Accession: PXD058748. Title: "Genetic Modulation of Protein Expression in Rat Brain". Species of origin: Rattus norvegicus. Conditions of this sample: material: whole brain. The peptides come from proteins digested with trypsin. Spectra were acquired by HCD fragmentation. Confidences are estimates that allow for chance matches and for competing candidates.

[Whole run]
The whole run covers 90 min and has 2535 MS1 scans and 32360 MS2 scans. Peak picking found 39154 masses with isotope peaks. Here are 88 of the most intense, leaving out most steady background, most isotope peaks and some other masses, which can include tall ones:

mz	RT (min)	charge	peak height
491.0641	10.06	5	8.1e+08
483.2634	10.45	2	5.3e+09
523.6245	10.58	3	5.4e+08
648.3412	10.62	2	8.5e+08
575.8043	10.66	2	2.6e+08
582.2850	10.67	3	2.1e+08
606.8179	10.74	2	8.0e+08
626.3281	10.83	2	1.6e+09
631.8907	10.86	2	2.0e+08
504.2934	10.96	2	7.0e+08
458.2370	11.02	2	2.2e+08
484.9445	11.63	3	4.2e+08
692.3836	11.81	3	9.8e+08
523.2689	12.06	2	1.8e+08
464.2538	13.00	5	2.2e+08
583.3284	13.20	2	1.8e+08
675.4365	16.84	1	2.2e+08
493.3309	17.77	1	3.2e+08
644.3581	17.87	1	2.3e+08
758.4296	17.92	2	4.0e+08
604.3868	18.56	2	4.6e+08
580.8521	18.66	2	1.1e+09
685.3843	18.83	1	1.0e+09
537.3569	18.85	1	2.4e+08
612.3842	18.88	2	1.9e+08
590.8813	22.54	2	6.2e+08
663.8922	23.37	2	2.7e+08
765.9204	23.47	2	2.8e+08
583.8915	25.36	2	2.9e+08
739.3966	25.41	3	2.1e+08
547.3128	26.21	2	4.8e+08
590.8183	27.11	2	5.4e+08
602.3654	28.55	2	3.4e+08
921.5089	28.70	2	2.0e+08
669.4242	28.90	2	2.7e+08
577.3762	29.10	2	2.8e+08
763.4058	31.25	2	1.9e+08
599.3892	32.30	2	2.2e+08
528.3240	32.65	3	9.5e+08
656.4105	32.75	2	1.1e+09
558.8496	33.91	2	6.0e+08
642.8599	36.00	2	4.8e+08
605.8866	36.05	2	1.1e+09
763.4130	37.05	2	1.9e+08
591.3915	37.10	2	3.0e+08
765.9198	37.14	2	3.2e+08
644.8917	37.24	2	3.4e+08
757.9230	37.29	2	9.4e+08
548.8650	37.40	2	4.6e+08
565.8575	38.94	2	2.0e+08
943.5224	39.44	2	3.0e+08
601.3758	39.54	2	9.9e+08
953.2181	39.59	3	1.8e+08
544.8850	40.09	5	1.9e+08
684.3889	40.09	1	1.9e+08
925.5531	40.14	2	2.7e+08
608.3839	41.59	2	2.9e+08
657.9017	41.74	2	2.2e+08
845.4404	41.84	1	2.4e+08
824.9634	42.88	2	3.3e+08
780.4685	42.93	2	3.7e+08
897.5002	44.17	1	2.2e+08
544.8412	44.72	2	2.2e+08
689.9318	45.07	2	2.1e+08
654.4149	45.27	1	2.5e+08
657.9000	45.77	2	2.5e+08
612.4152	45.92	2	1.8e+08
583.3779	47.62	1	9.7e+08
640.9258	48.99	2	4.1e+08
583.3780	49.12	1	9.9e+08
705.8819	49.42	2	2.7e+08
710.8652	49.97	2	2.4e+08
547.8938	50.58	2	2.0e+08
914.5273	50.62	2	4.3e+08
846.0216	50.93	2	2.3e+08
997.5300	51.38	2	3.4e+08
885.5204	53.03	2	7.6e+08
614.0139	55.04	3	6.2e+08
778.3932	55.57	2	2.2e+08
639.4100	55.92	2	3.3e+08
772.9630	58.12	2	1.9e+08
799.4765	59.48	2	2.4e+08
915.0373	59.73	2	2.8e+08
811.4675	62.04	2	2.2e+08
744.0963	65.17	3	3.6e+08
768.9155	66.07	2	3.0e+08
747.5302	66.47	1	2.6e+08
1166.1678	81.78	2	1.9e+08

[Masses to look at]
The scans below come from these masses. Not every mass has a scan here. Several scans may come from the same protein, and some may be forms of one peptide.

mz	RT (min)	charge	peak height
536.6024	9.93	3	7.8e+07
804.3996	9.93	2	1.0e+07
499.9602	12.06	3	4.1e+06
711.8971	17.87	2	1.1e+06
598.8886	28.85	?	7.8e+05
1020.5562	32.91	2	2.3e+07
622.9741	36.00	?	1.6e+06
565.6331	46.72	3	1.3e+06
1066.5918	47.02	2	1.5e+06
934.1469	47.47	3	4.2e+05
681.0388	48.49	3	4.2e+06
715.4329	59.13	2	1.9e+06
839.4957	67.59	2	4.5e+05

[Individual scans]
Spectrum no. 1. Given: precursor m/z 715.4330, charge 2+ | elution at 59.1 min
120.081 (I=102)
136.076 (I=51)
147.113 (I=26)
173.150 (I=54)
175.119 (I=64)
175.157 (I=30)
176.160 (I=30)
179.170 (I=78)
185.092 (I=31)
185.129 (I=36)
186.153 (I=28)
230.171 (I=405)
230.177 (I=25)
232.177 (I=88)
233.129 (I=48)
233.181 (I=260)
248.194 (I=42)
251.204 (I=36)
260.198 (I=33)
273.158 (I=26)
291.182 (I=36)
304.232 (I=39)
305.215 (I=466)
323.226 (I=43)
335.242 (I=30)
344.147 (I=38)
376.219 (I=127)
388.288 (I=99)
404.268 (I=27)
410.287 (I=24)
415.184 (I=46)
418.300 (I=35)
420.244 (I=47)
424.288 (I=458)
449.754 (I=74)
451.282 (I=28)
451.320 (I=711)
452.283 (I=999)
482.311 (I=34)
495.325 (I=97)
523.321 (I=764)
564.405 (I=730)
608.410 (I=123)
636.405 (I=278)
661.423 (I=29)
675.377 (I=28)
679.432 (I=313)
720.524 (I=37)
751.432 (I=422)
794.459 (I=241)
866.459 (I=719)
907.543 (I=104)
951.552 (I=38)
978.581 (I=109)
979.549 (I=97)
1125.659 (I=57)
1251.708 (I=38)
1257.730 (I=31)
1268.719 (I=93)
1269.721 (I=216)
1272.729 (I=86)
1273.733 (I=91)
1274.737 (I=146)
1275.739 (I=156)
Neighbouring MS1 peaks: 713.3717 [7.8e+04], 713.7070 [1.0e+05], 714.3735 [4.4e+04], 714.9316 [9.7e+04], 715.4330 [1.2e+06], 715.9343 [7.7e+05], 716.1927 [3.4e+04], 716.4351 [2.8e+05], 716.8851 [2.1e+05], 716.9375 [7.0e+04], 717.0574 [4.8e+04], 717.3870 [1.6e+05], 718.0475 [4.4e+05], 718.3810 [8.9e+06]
Labelled peaks: 451.32 -> y(1) | 564.41 -> y(2) | 679.43 -> y(3) | 794.46 -> y(4) | 907.54 -> y(5) | 978.58 -> y(6) | 452.28 -> b(1) | 523.32 -> b(2) | 636.41 -> b(3) | 751.43 -> b(4) | 866.46 -> b(5) | 979.55 -> b(6) | 661.42 -> y(3)-H2O | 424.29 -> a(1) | 495.33 -> a(2) | 608.41 -> a(3) | 951.55 -> a(6) | 185.13 -> AI internal | 344.15 -> IDD internal | 415.18 -> AIDD internal | 120.08 -> Imm-F | 305.22 -> tag ion
Candidate: [TMTpro]-FAIDDLK[TMTpro]
Match confidence: almost certain, 99%
Source protein: Spectrin repeat containing nuclear envelope protein 1 (Syne1, A0ABK0LEP2)

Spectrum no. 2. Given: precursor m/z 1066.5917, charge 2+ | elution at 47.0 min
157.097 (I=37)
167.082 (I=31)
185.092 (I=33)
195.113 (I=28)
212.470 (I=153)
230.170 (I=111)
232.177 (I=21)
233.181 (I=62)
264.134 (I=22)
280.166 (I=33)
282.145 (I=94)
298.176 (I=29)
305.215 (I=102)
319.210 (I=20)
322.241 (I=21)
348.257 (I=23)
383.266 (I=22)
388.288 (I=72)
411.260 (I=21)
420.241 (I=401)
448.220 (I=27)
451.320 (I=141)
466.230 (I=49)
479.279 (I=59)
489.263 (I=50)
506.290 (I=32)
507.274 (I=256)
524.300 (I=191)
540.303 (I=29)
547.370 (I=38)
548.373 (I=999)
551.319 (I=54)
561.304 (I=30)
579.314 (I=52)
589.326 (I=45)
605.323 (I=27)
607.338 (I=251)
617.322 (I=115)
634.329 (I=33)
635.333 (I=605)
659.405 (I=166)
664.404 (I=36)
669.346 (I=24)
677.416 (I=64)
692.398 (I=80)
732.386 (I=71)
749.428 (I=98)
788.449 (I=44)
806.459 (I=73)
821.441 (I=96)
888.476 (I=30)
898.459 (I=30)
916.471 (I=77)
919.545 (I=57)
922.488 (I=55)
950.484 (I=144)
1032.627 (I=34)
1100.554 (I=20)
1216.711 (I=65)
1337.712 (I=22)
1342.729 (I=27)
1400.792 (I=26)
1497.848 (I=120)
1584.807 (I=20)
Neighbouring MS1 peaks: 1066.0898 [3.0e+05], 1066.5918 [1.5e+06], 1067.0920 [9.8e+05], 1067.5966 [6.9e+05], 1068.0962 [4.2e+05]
Labelled peaks: 451.32 -> y(1) | 548.37 -> y(2) | 677.42 -> y(3) | 806.46 -> y(4) | 919.55 -> y(5) | 1032.63 -> y(6) | 1216.71 -> y(8) | 1400.79 -> y(10) | 1497.85 -> y(11) | 749.43 -> y(11)^2+ | 420.24 -> b(1) | 507.27 -> b(2) | 635.33 -> b(3) | 732.39 -> b(4) | 916.47 -> b(6) | 1100.55 -> b(8) | 1584.81 -> b(12) | 659.41 -> y(3)-H2O | 788.45 -> y(4)-H2O | 489.26 -> b(2)-H2O | 617.32 -> b(3)-H2O | 898.46 -> b(6)-H2O | 479.28 -> a(2) | 607.34 -> a(3) | 888.48 -> a(6) | 157.10 -> PS-CO internal | 167.08 -> PS-H2O internal | 185.09 -> PS internal | 195.11 -> PP internal | 264.13 -> PPS-H2O internal | 280.17 -> PSL-H2O internal | 282.15 -> PPS internal | 298.18 -> PSL internal | 411.26 -> PSLL internal | 466.23 -> PPSPS internal | 540.30 -> PSLLE internal | 579.31 -> PPSPSL internal | 669.35 -> PSLLEE internal | 305.22 -> tag ion
Candidate: [TMTpro]-DSQPPSPSLLEEPK[TMTpro]
Match confidence: almost certain, 99%
Source protein: Capping protein inhibiting regulator of actin dynamics (Cracd, A0ABK0LCY4)

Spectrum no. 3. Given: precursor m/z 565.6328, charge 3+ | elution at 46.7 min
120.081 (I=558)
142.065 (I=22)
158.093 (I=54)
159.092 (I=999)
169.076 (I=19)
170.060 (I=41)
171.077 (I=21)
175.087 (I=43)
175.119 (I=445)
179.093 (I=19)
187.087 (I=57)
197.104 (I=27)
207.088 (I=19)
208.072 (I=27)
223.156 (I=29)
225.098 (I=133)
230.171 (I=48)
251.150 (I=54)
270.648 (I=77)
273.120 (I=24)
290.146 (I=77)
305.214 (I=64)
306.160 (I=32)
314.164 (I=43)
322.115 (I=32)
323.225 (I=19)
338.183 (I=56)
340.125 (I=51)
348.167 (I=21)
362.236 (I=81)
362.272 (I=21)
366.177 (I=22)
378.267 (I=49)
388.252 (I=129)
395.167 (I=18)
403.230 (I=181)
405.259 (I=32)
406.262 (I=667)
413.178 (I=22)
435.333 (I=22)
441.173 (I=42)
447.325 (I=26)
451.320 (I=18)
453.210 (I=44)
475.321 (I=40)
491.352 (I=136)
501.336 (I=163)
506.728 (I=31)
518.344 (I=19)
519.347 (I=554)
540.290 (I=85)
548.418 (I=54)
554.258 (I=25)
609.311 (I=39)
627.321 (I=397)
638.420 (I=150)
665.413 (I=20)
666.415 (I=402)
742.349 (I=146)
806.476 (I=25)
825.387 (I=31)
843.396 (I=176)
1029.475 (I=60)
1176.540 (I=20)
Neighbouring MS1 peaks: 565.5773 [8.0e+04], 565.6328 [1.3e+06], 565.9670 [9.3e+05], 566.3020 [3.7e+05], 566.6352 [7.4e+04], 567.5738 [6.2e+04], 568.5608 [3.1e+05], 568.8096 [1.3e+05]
Labelled peaks: 175.12 -> y(1) | 290.15 -> y(2) | 403.23 -> y(3) | 540.29 -> y(4) | 270.65 -> y(4)^2+ | 627.32 -> y(5) | 314.16 -> y(5)^2+ | 742.35 -> y(6) | 843.40 -> y(7) | 1029.48 -> y(8) | 1176.54 -> y(9) | 406.26 -> b(1) | 519.35 -> b(2) | 666.42 -> b(3) | 158.09 -> y(1)-NH3 | 273.12 -> y(2)-NH3 | 609.31 -> y(5)-H2O | 825.39 -> y(7)-H2O | 506.73 -> y(8)-NH3^2+ | 501.34 -> b(2)-H2O | 378.27 -> a(1) | 491.35 -> a(2) | 638.42 -> a(3) | 197.10 -> SH-CO internal | 207.09 -> SH-H2O internal | 223.16 -> HL-CO internal | 225.10 -> SH internal | 251.15 -> HL internal | 322.12 -> DSH-H2O internal | 338.18 -> SHL internal | 340.13 -> DSH internal | 366.18 -> HLD internal | 441.17 -> TDSH internal | 453.21 -> DSHL internal | 120.08 -> Imm-F | 159.09 -> Imm-W | 305.21 -> tag ion
Candidate: [TMTpro]-TIFWTDSHLDR
Match confidence: almost certain, 99%
Source protein: Nidogen 1 (Nid1, F1LM84)

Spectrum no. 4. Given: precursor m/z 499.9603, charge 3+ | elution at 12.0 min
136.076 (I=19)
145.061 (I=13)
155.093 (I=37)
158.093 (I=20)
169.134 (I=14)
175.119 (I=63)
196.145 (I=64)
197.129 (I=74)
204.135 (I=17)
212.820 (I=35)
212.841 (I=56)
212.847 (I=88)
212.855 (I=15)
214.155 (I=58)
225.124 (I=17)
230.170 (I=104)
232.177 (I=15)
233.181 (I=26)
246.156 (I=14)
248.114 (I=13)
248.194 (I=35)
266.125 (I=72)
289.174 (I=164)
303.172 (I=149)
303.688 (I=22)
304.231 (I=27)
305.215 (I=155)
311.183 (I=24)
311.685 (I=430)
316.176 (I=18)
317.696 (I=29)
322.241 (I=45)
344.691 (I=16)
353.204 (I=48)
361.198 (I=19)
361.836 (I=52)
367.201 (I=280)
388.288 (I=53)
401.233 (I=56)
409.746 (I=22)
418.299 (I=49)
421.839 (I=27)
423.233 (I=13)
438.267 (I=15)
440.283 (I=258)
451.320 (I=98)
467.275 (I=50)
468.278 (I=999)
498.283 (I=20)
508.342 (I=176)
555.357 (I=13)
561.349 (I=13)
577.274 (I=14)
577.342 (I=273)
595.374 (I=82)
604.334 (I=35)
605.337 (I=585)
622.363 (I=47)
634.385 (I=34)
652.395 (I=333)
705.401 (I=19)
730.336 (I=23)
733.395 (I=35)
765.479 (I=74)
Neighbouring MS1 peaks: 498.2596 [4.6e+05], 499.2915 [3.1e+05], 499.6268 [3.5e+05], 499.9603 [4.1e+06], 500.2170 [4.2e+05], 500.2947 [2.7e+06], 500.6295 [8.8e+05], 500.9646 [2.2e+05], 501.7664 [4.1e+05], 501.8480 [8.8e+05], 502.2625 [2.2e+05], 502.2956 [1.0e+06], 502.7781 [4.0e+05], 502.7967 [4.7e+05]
Labelled peaks: 451.32 -> y(1) | 508.34 -> y(2) | 595.37 -> y(3) | 652.40 -> y(4) | 765.48 -> y(5) | 468.28 -> b(1) | 605.34 -> b(2) | 303.17 -> b(2)^2+ | 733.40 -> b(3) | 367.20 -> b(3)^2+ | 634.39 -> y(4)-H2O | 317.70 -> y(4)-H2O^2+ | 438.27 -> y(6)-H2O^2+ | 440.28 -> a(1) | 577.34 -> a(2) | 705.40 -> a(3) | 145.06 -> GS internal | 266.13 -> HQ internal | 136.08 -> Imm-Y | 305.22 -> tag ion
Candidate: [TMTpro]-YHQIGSGK[TMTpro]
Match confidence: almost certain, 99%
Source protein: Heterogeneous nuclear ribonucleoprotein D-like (Hnrnpdl, Q3SWU3)

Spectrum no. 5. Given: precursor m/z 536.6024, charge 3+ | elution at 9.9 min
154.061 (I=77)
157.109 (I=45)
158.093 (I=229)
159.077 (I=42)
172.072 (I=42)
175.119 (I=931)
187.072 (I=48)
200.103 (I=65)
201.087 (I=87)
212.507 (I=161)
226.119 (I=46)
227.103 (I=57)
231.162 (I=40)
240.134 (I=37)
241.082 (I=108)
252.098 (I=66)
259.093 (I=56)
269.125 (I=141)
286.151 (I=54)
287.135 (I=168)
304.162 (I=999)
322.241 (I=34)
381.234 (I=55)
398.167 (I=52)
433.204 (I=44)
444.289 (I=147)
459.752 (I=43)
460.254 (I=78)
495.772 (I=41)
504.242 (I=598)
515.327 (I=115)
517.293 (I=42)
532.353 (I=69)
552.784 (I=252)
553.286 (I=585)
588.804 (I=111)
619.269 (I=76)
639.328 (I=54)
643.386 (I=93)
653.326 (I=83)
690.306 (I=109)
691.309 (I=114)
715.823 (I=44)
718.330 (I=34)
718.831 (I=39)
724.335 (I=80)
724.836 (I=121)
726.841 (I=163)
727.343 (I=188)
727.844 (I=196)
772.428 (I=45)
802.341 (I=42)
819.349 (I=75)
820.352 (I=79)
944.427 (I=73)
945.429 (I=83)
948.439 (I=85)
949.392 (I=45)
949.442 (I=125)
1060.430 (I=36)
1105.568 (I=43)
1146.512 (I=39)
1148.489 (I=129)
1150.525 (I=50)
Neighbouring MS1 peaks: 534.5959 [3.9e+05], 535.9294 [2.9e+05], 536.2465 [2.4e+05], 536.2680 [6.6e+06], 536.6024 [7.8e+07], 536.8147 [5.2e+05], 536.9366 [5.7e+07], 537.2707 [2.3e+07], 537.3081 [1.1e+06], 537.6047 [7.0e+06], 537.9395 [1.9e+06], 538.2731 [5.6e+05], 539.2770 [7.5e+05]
Labelled peaks: 175.12 -> y(1) | 304.16 -> y(2) | 433.20 -> y(3) | 504.24 -> y(4) | 619.27 -> y(5) | 690.31 -> y(6) | 819.35 -> y(7) | 231.16 -> b(1)^2+ | 532.35 -> b(2) | 459.75 -> b(5)^2+ | 552.78 -> b(7)^2+ | 157.11 -> y(1)-H2O | 158.09 -> y(1)-NH3 | 286.15 -> y(2)-H2O | 287.14 -> y(2)-NH3 | 515.33 -> b(2)-NH3 | 643.39 -> b(3)-NH3 | 772.43 -> b(4)-NH3 | 159.08 -> AD-CO internal | 187.07 -> AD internal | 200.10 -> AQ internal | 201.09 -> EA internal | 241.08 -> EE-H2O internal | 259.09 -> EE internal | 820.35 -> y(7) isotope
Candidate: [TMTpro]-RAQEEADAEER
Match confidence: almost certain, 99%
Source protein: Neurosecretory protein VGF (Vgf, P20156)

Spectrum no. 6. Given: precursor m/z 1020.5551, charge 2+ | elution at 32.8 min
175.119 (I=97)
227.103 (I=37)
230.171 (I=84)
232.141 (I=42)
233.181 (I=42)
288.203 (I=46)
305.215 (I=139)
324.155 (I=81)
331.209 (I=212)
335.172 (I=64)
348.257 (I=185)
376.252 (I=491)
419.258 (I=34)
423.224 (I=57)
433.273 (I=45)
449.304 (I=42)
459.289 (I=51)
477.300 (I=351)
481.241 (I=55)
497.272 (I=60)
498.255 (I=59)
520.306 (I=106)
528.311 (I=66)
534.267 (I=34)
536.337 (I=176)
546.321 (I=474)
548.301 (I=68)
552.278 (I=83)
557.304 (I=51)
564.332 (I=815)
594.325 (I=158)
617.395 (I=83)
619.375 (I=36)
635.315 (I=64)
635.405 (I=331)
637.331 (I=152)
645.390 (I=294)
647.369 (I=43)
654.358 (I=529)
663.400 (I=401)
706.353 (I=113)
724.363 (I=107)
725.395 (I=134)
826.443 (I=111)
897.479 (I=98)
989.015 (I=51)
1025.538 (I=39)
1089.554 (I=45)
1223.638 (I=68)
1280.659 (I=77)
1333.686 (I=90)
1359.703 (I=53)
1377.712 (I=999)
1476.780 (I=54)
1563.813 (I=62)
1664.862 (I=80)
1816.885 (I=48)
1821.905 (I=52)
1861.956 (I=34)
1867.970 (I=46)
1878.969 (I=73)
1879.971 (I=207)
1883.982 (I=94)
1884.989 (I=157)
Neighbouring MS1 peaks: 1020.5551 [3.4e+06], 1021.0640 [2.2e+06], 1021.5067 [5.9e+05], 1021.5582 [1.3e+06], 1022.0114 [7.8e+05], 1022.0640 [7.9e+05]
Labelled peaks: 175.12 -> y(1) | 232.14 -> y(2) | 331.21 -> y(3) | 557.30 -> y(5) | 654.36 -> y(6) | 725.40 -> y(7) | 826.44 -> y(8) | 897.48 -> y(9) | 1025.54 -> y(10) | 1223.64 -> y(12) | 1280.66 -> y(13) | 1377.71 -> y(14) | 1476.78 -> y(15) | 1563.81 -> y(16) | 1664.86 -> y(17) | 376.25 -> b(1) | 477.30 -> b(2) | 564.33 -> b(3) | 663.40 -> b(4) | 637.33 -> y(6)-NH3 | 1359.70 -> y(14)-H2O | 459.29 -> b(2)-H2O | 546.32 -> b(3)-H2O | 645.39 -> b(4)-H2O | 348.26 -> a(1) | 449.30 -> a(2) | 536.34 -> a(3) | 635.41 -> a(4) | 227.10 -> PE internal | 324.16 -> PPE internal | 423.22 -> PPEV internal | 481.24 -> PGPTQ internal | 552.28 -> PGPTQA internal | 305.22 -> tag ion
Candidate: [TMTpro]-ATSVPGPTQATAPPEVGR
Match confidence: almost certain, 99%
Source protein: Protein bassoon (Bsn, O88778)

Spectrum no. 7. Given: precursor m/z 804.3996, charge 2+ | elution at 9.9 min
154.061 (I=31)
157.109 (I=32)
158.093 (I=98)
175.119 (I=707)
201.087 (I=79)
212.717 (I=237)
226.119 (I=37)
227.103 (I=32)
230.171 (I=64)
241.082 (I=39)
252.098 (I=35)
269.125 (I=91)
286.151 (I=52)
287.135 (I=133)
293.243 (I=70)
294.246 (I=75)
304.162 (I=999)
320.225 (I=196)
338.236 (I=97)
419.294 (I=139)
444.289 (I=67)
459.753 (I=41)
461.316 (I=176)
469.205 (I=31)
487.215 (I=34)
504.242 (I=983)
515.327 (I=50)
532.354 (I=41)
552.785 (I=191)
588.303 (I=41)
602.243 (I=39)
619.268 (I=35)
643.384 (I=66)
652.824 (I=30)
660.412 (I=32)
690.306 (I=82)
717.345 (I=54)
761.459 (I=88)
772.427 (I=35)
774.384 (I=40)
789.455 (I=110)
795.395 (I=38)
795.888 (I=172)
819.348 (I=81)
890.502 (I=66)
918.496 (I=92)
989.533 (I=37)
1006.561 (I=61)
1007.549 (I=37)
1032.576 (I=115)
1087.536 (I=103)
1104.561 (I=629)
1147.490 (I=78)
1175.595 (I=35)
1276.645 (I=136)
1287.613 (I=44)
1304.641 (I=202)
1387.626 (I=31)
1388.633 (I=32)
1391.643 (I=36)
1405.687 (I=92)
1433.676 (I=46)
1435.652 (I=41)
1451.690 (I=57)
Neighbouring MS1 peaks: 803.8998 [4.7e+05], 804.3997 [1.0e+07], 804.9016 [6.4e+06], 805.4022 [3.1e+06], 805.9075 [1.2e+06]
Same neutral mass as scan 5, at another charge and at about the same time. Recurring here: that scan's b(5)^2+, b(7)^2+, y(1), y(2), y(4), y(5), y(6) and y(7).
Labelled peaks: 175.12 -> y(1) | 304.16 -> y(2) | 504.24 -> y(4) | 619.27 -> y(5) | 690.31 -> y(6) | 819.35 -> y(7) | 1147.49 -> y(10) | 461.32 -> b(1) | 532.35 -> b(2) | 660.41 -> b(3) | 789.46 -> b(4) | 918.50 -> b(5) | 459.75 -> b(5)^2+ | 989.53 -> b(6) | 1104.56 -> b(7) | 552.79 -> b(7)^2+ | 1175.60 -> b(8) | 588.30 -> b(8)^2+ | 1304.64 -> b(9) | 652.82 -> b(9)^2+ | 1433.68 -> b(10) | 717.35 -> b(10)^2+ | 157.11 -> y(1)-H2O | 158.09 -> y(1)-NH3 | 286.15 -> y(2)-H2O | 287.14 -> y(2)-NH3 | 487.22 -> y(4)-NH3 | 602.24 -> y(5)-NH3 | 515.33 -> b(2)-NH3 | 643.38 -> b(3)-NH3 | 772.43 -> b(4)-NH3 | 1087.54 -> b(7)-NH3 | 1287.61 -> b(9)-NH3 | 761.46 -> a(4) | 890.50 -> a(5) | 1276.65 -> a(9) | 1405.69 -> a(10) | 795.40 -> precursor-H2O^2+ | 795.89 -> precursor-NH3^2+ | 201.09 -> EA internal
Candidate: [TMTpro]-RAQEEADAEER
Match confidence: almost certain, 99%
Source protein: Neurosecretory protein VGF (Vgf, P20156)

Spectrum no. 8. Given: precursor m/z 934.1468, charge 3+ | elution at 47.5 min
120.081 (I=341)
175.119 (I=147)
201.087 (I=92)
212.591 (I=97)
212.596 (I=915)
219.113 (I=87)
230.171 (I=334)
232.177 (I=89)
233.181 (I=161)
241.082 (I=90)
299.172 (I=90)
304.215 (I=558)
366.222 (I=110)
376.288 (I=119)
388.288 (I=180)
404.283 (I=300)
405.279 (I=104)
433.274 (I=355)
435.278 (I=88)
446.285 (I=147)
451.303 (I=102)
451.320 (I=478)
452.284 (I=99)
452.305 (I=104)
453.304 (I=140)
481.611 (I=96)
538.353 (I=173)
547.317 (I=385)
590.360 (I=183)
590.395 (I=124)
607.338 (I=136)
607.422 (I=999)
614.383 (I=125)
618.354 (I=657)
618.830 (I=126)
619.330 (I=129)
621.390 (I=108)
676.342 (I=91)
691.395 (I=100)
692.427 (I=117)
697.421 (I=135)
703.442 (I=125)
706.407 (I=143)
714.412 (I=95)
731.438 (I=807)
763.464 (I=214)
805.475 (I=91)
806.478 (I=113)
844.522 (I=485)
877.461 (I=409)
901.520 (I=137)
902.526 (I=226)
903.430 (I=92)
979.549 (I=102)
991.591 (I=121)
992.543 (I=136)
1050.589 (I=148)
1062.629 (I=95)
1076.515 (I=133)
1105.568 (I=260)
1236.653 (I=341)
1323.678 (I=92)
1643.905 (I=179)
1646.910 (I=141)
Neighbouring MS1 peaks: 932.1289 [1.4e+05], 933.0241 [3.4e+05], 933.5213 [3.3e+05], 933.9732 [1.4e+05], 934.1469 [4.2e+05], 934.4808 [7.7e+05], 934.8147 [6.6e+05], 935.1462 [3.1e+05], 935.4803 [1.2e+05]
Labelled peaks: 175.12 -> y(1) | 607.42 -> y(2) | 304.22 -> y(2)^2+ | 979.55 -> y(6) | 1050.59 -> y(7) | 1236.65 -> y(9) | 618.83 -> y(9)^2+ | 676.34 -> y(10)^2+ | 433.27 -> b(1) | 547.32 -> b(2) | 618.35 -> b(3) | 731.44 -> b(4) | 844.52 -> b(5) | 991.59 -> b(6) | 1062.63 -> b(7) | 590.40 -> y(2)-NH3 | 714.41 -> b(4)-NH3 | 405.28 -> a(1) | 590.36 -> a(3) | 703.44 -> a(4) | 201.09 -> AE internal | 219.11 -> FA internal | 299.17 -> NAL internal | 120.08 -> Imm-F | 619.33 -> y(9)^2+ isotope
Candidate: [TMTpro]-QNALLFAEEEDGEAGAEDK[TMTpro]R
Match confidence: almost certain, 99%
Source protein: Neurosecretory protein VGF (Vgf, P20156)

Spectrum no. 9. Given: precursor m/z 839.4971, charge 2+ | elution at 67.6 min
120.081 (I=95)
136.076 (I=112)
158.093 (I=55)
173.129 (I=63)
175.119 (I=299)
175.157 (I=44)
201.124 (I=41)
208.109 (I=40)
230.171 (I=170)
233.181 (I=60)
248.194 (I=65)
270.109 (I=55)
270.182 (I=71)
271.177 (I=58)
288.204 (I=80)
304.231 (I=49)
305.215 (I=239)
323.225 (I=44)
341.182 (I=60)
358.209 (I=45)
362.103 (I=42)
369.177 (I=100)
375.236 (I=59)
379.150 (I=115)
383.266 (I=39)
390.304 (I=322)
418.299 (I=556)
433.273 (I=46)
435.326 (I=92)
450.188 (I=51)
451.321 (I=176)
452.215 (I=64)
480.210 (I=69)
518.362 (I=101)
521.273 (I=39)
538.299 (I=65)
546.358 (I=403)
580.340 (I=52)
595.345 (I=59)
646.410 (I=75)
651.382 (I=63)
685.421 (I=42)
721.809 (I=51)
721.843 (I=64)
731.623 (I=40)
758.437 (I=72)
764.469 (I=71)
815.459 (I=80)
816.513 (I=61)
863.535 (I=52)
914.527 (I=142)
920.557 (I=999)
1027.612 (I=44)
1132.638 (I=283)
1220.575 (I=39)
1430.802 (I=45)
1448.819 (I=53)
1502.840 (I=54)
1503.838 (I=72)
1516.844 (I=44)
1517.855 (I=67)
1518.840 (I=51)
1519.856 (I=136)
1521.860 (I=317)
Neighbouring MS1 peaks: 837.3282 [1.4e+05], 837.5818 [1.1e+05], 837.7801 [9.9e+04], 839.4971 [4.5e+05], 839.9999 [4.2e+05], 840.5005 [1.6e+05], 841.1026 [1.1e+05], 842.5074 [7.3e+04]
Labelled peaks: 175.12 -> y(1) | 288.20 -> y(2) | 375.24 -> y(3) | 538.30 -> y(4) | 651.38 -> y(5) | 764.47 -> y(6) | 863.54 -> y(7) | 920.56 -> y(8) | 1132.64 -> y(10) | 418.30 -> b(1) | 546.36 -> b(2) | 758.44 -> b(4) | 815.46 -> b(5) | 914.53 -> b(6) | 1027.61 -> b(7) | 158.09 -> y(1)-NH3 | 271.18 -> y(2)-NH3 | 358.21 -> y(3)-NH3 | 521.27 -> y(4)-NH3 | 390.30 -> a(1) | 518.36 -> a(2) | 173.13 -> SI-CO internal | 201.12 -> SI internal | 270.11 -> PDG internal | 270.18 -> GVI internal | 369.18 -> PDGV internal | 383.27 -> GVIL internal | 595.35 -> PDGVIL internal | 136.08 -> Imm-Y | 305.22 -> tag ion
Candidate: [TMTpro]-LQPDGVILYSIR
Match confidence: almost certain, 99%
Source protein: Gamma-aminobutyric acid receptor subunit delta (Gabrd, P18506)

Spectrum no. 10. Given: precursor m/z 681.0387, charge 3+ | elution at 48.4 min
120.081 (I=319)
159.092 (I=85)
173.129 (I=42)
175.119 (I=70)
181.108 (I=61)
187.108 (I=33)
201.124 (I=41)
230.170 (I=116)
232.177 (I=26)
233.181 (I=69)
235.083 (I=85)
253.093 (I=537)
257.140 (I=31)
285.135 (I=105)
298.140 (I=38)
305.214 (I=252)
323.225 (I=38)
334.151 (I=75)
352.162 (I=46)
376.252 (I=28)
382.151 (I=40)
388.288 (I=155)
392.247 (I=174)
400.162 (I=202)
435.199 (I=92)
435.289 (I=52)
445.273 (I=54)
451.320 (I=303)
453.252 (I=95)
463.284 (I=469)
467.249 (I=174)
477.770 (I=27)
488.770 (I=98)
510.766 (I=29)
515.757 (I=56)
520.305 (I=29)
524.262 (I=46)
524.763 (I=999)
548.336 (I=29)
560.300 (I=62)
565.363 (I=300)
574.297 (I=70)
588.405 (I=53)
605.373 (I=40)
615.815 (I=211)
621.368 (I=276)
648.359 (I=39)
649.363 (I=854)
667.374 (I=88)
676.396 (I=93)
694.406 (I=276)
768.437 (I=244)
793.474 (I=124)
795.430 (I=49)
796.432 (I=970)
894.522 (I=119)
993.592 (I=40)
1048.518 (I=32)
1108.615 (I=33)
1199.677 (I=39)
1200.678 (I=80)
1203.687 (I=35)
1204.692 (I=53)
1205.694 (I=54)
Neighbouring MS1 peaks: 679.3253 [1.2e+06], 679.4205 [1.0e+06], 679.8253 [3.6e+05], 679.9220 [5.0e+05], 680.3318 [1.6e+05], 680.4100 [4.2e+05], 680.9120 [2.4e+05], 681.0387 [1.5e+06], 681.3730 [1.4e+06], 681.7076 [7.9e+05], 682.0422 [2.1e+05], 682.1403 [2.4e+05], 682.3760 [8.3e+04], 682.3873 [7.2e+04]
Labelled peaks: 451.32 -> y(1) | 565.36 -> y(2) | 694.41 -> y(3) | 793.47 -> y(4) | 894.52 -> y(5) | 993.59 -> y(6) | 1108.62 -> y(7) | 392.25 -> b(1) | 463.28 -> b(2) | 649.36 -> b(3) | 796.43 -> b(4) | 467.25 -> b(5)^2+ | 1048.52 -> b(6) | 524.76 -> b(6)^2+ | 574.30 -> b(7)^2+ | 548.34 -> y(2)-NH3 | 676.40 -> y(3)-H2O | 445.27 -> b(2)-H2O | 515.76 -> b(6)-H2O^2+ | 615.82 -> b(8)-H2O^2+ | 435.29 -> a(2) | 621.37 -> a(3) | 768.44 -> a(4) | 173.13 -> VT-CO internal | 201.12 -> VT internal | 253.09 -> HD internal | 257.14 -> FH-CO internal | 285.14 -> FH internal | 352.16 -> HDV internal | 400.16 -> FHD internal | 120.08 -> Imm-F | 159.09 -> Imm-W | 305.21 -> tag ion
Candidate: [TMTpro]-SAWFHDVTVENK[TMTpro]
Match confidence: almost certain, 99%
Source protein: Gamma-aminobutyric acid receptor subunit delta (Gabrd, P18506)

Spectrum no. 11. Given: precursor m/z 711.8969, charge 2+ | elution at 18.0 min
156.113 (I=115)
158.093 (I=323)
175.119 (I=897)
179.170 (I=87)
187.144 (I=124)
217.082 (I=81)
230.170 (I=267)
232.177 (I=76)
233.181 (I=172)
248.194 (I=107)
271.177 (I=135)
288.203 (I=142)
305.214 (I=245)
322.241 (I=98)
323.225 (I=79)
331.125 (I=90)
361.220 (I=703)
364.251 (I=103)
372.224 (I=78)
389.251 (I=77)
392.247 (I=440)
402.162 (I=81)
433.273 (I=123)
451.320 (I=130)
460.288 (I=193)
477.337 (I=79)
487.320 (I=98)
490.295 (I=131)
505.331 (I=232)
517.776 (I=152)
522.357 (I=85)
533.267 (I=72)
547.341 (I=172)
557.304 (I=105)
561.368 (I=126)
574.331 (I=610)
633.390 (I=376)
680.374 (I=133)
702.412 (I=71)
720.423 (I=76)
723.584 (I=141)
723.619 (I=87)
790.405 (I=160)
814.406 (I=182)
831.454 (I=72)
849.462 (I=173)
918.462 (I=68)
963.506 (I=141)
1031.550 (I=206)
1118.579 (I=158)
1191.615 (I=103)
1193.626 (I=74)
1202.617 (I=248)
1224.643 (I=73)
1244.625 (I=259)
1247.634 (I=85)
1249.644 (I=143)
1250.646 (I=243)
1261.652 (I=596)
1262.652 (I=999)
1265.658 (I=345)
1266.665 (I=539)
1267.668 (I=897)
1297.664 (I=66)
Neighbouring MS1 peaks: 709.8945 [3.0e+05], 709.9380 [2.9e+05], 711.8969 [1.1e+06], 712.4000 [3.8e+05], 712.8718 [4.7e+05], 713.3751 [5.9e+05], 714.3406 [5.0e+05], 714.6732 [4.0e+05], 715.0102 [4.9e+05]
Labelled peaks: 175.12 -> y(1) | 288.20 -> y(2) | 389.25 -> y(3) | 460.29 -> y(4) | 574.33 -> y(5) | 790.41 -> y(7) | 918.46 -> y(8) | 1031.55 -> y(9) | 392.25 -> b(1) | 505.33 -> b(2) | 633.39 -> b(3) | 720.42 -> b(4) | 849.46 -> b(5) | 963.51 -> b(6) | 158.09 -> y(1)-NH3 | 271.18 -> y(2)-NH3 | 372.22 -> y(3)-NH3 | 557.30 -> y(5)-NH3 | 487.32 -> b(2)-H2O | 702.41 -> b(4)-H2O | 831.45 -> b(5)-H2O | 364.25 -> a(1) | 477.34 -> a(2) | 331.13 -> SEN internal | 402.16 -> SENA internal | 305.21 -> tag ion
Candidate: [TMTpro]-SLQSENATLR
Match confidence: almost certain, 99%
Source protein: Homeobox protein cut-like 1 (Cux1, P53565)

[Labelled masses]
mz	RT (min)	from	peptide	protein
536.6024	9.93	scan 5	[TMTpro]-RAQEEADAEER	Vgf
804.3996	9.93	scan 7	[TMTpro]-RAQEEADAEER	Vgf
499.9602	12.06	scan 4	[TMTpro]-YHQIGSGK[TMTpro]	Hnrnpdl
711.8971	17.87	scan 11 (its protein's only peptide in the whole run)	[TMTpro]-SLQSENATLR	Cux1 (rests on one peptide)
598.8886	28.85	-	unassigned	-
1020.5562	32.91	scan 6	[TMTpro]-ATSVPGPTQATAPPEVGR	Bsn
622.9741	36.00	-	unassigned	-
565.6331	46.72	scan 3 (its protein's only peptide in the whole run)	[TMTpro]-TIFWTDSHLDR	Nid1 (rests on one peptide)
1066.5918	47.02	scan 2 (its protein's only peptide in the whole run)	[TMTpro]-DSQPPSPSLLEEPK[TMTpro]	Cracd (rests on one peptide)
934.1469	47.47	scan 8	[TMTpro]-QNALLFAEEEDGEAGAEDK[TMTpro]R	Vgf
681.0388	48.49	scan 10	[TMTpro]-SAWFHDVTVENK[TMTpro]	Gabrd
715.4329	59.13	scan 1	[TMTpro]-FAIDDLK[TMTpro]	Syne1
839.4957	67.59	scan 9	[TMTpro]-LQPDGVILYSIR	Gabrd

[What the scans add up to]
- Scans 5, 7 and 8: 2 peptides of Neurosecretory protein VGF (Vgf, P20156). These scans cover residues 403-422 and 587-597 of its 617 residues.
- Scans 9 and 10: 2 peptides of Gamma-aminobutyric acid receptor subunit delta (Gabrd, P18506). These scans cover residues 131-142 and 146-157 of its 449 residues.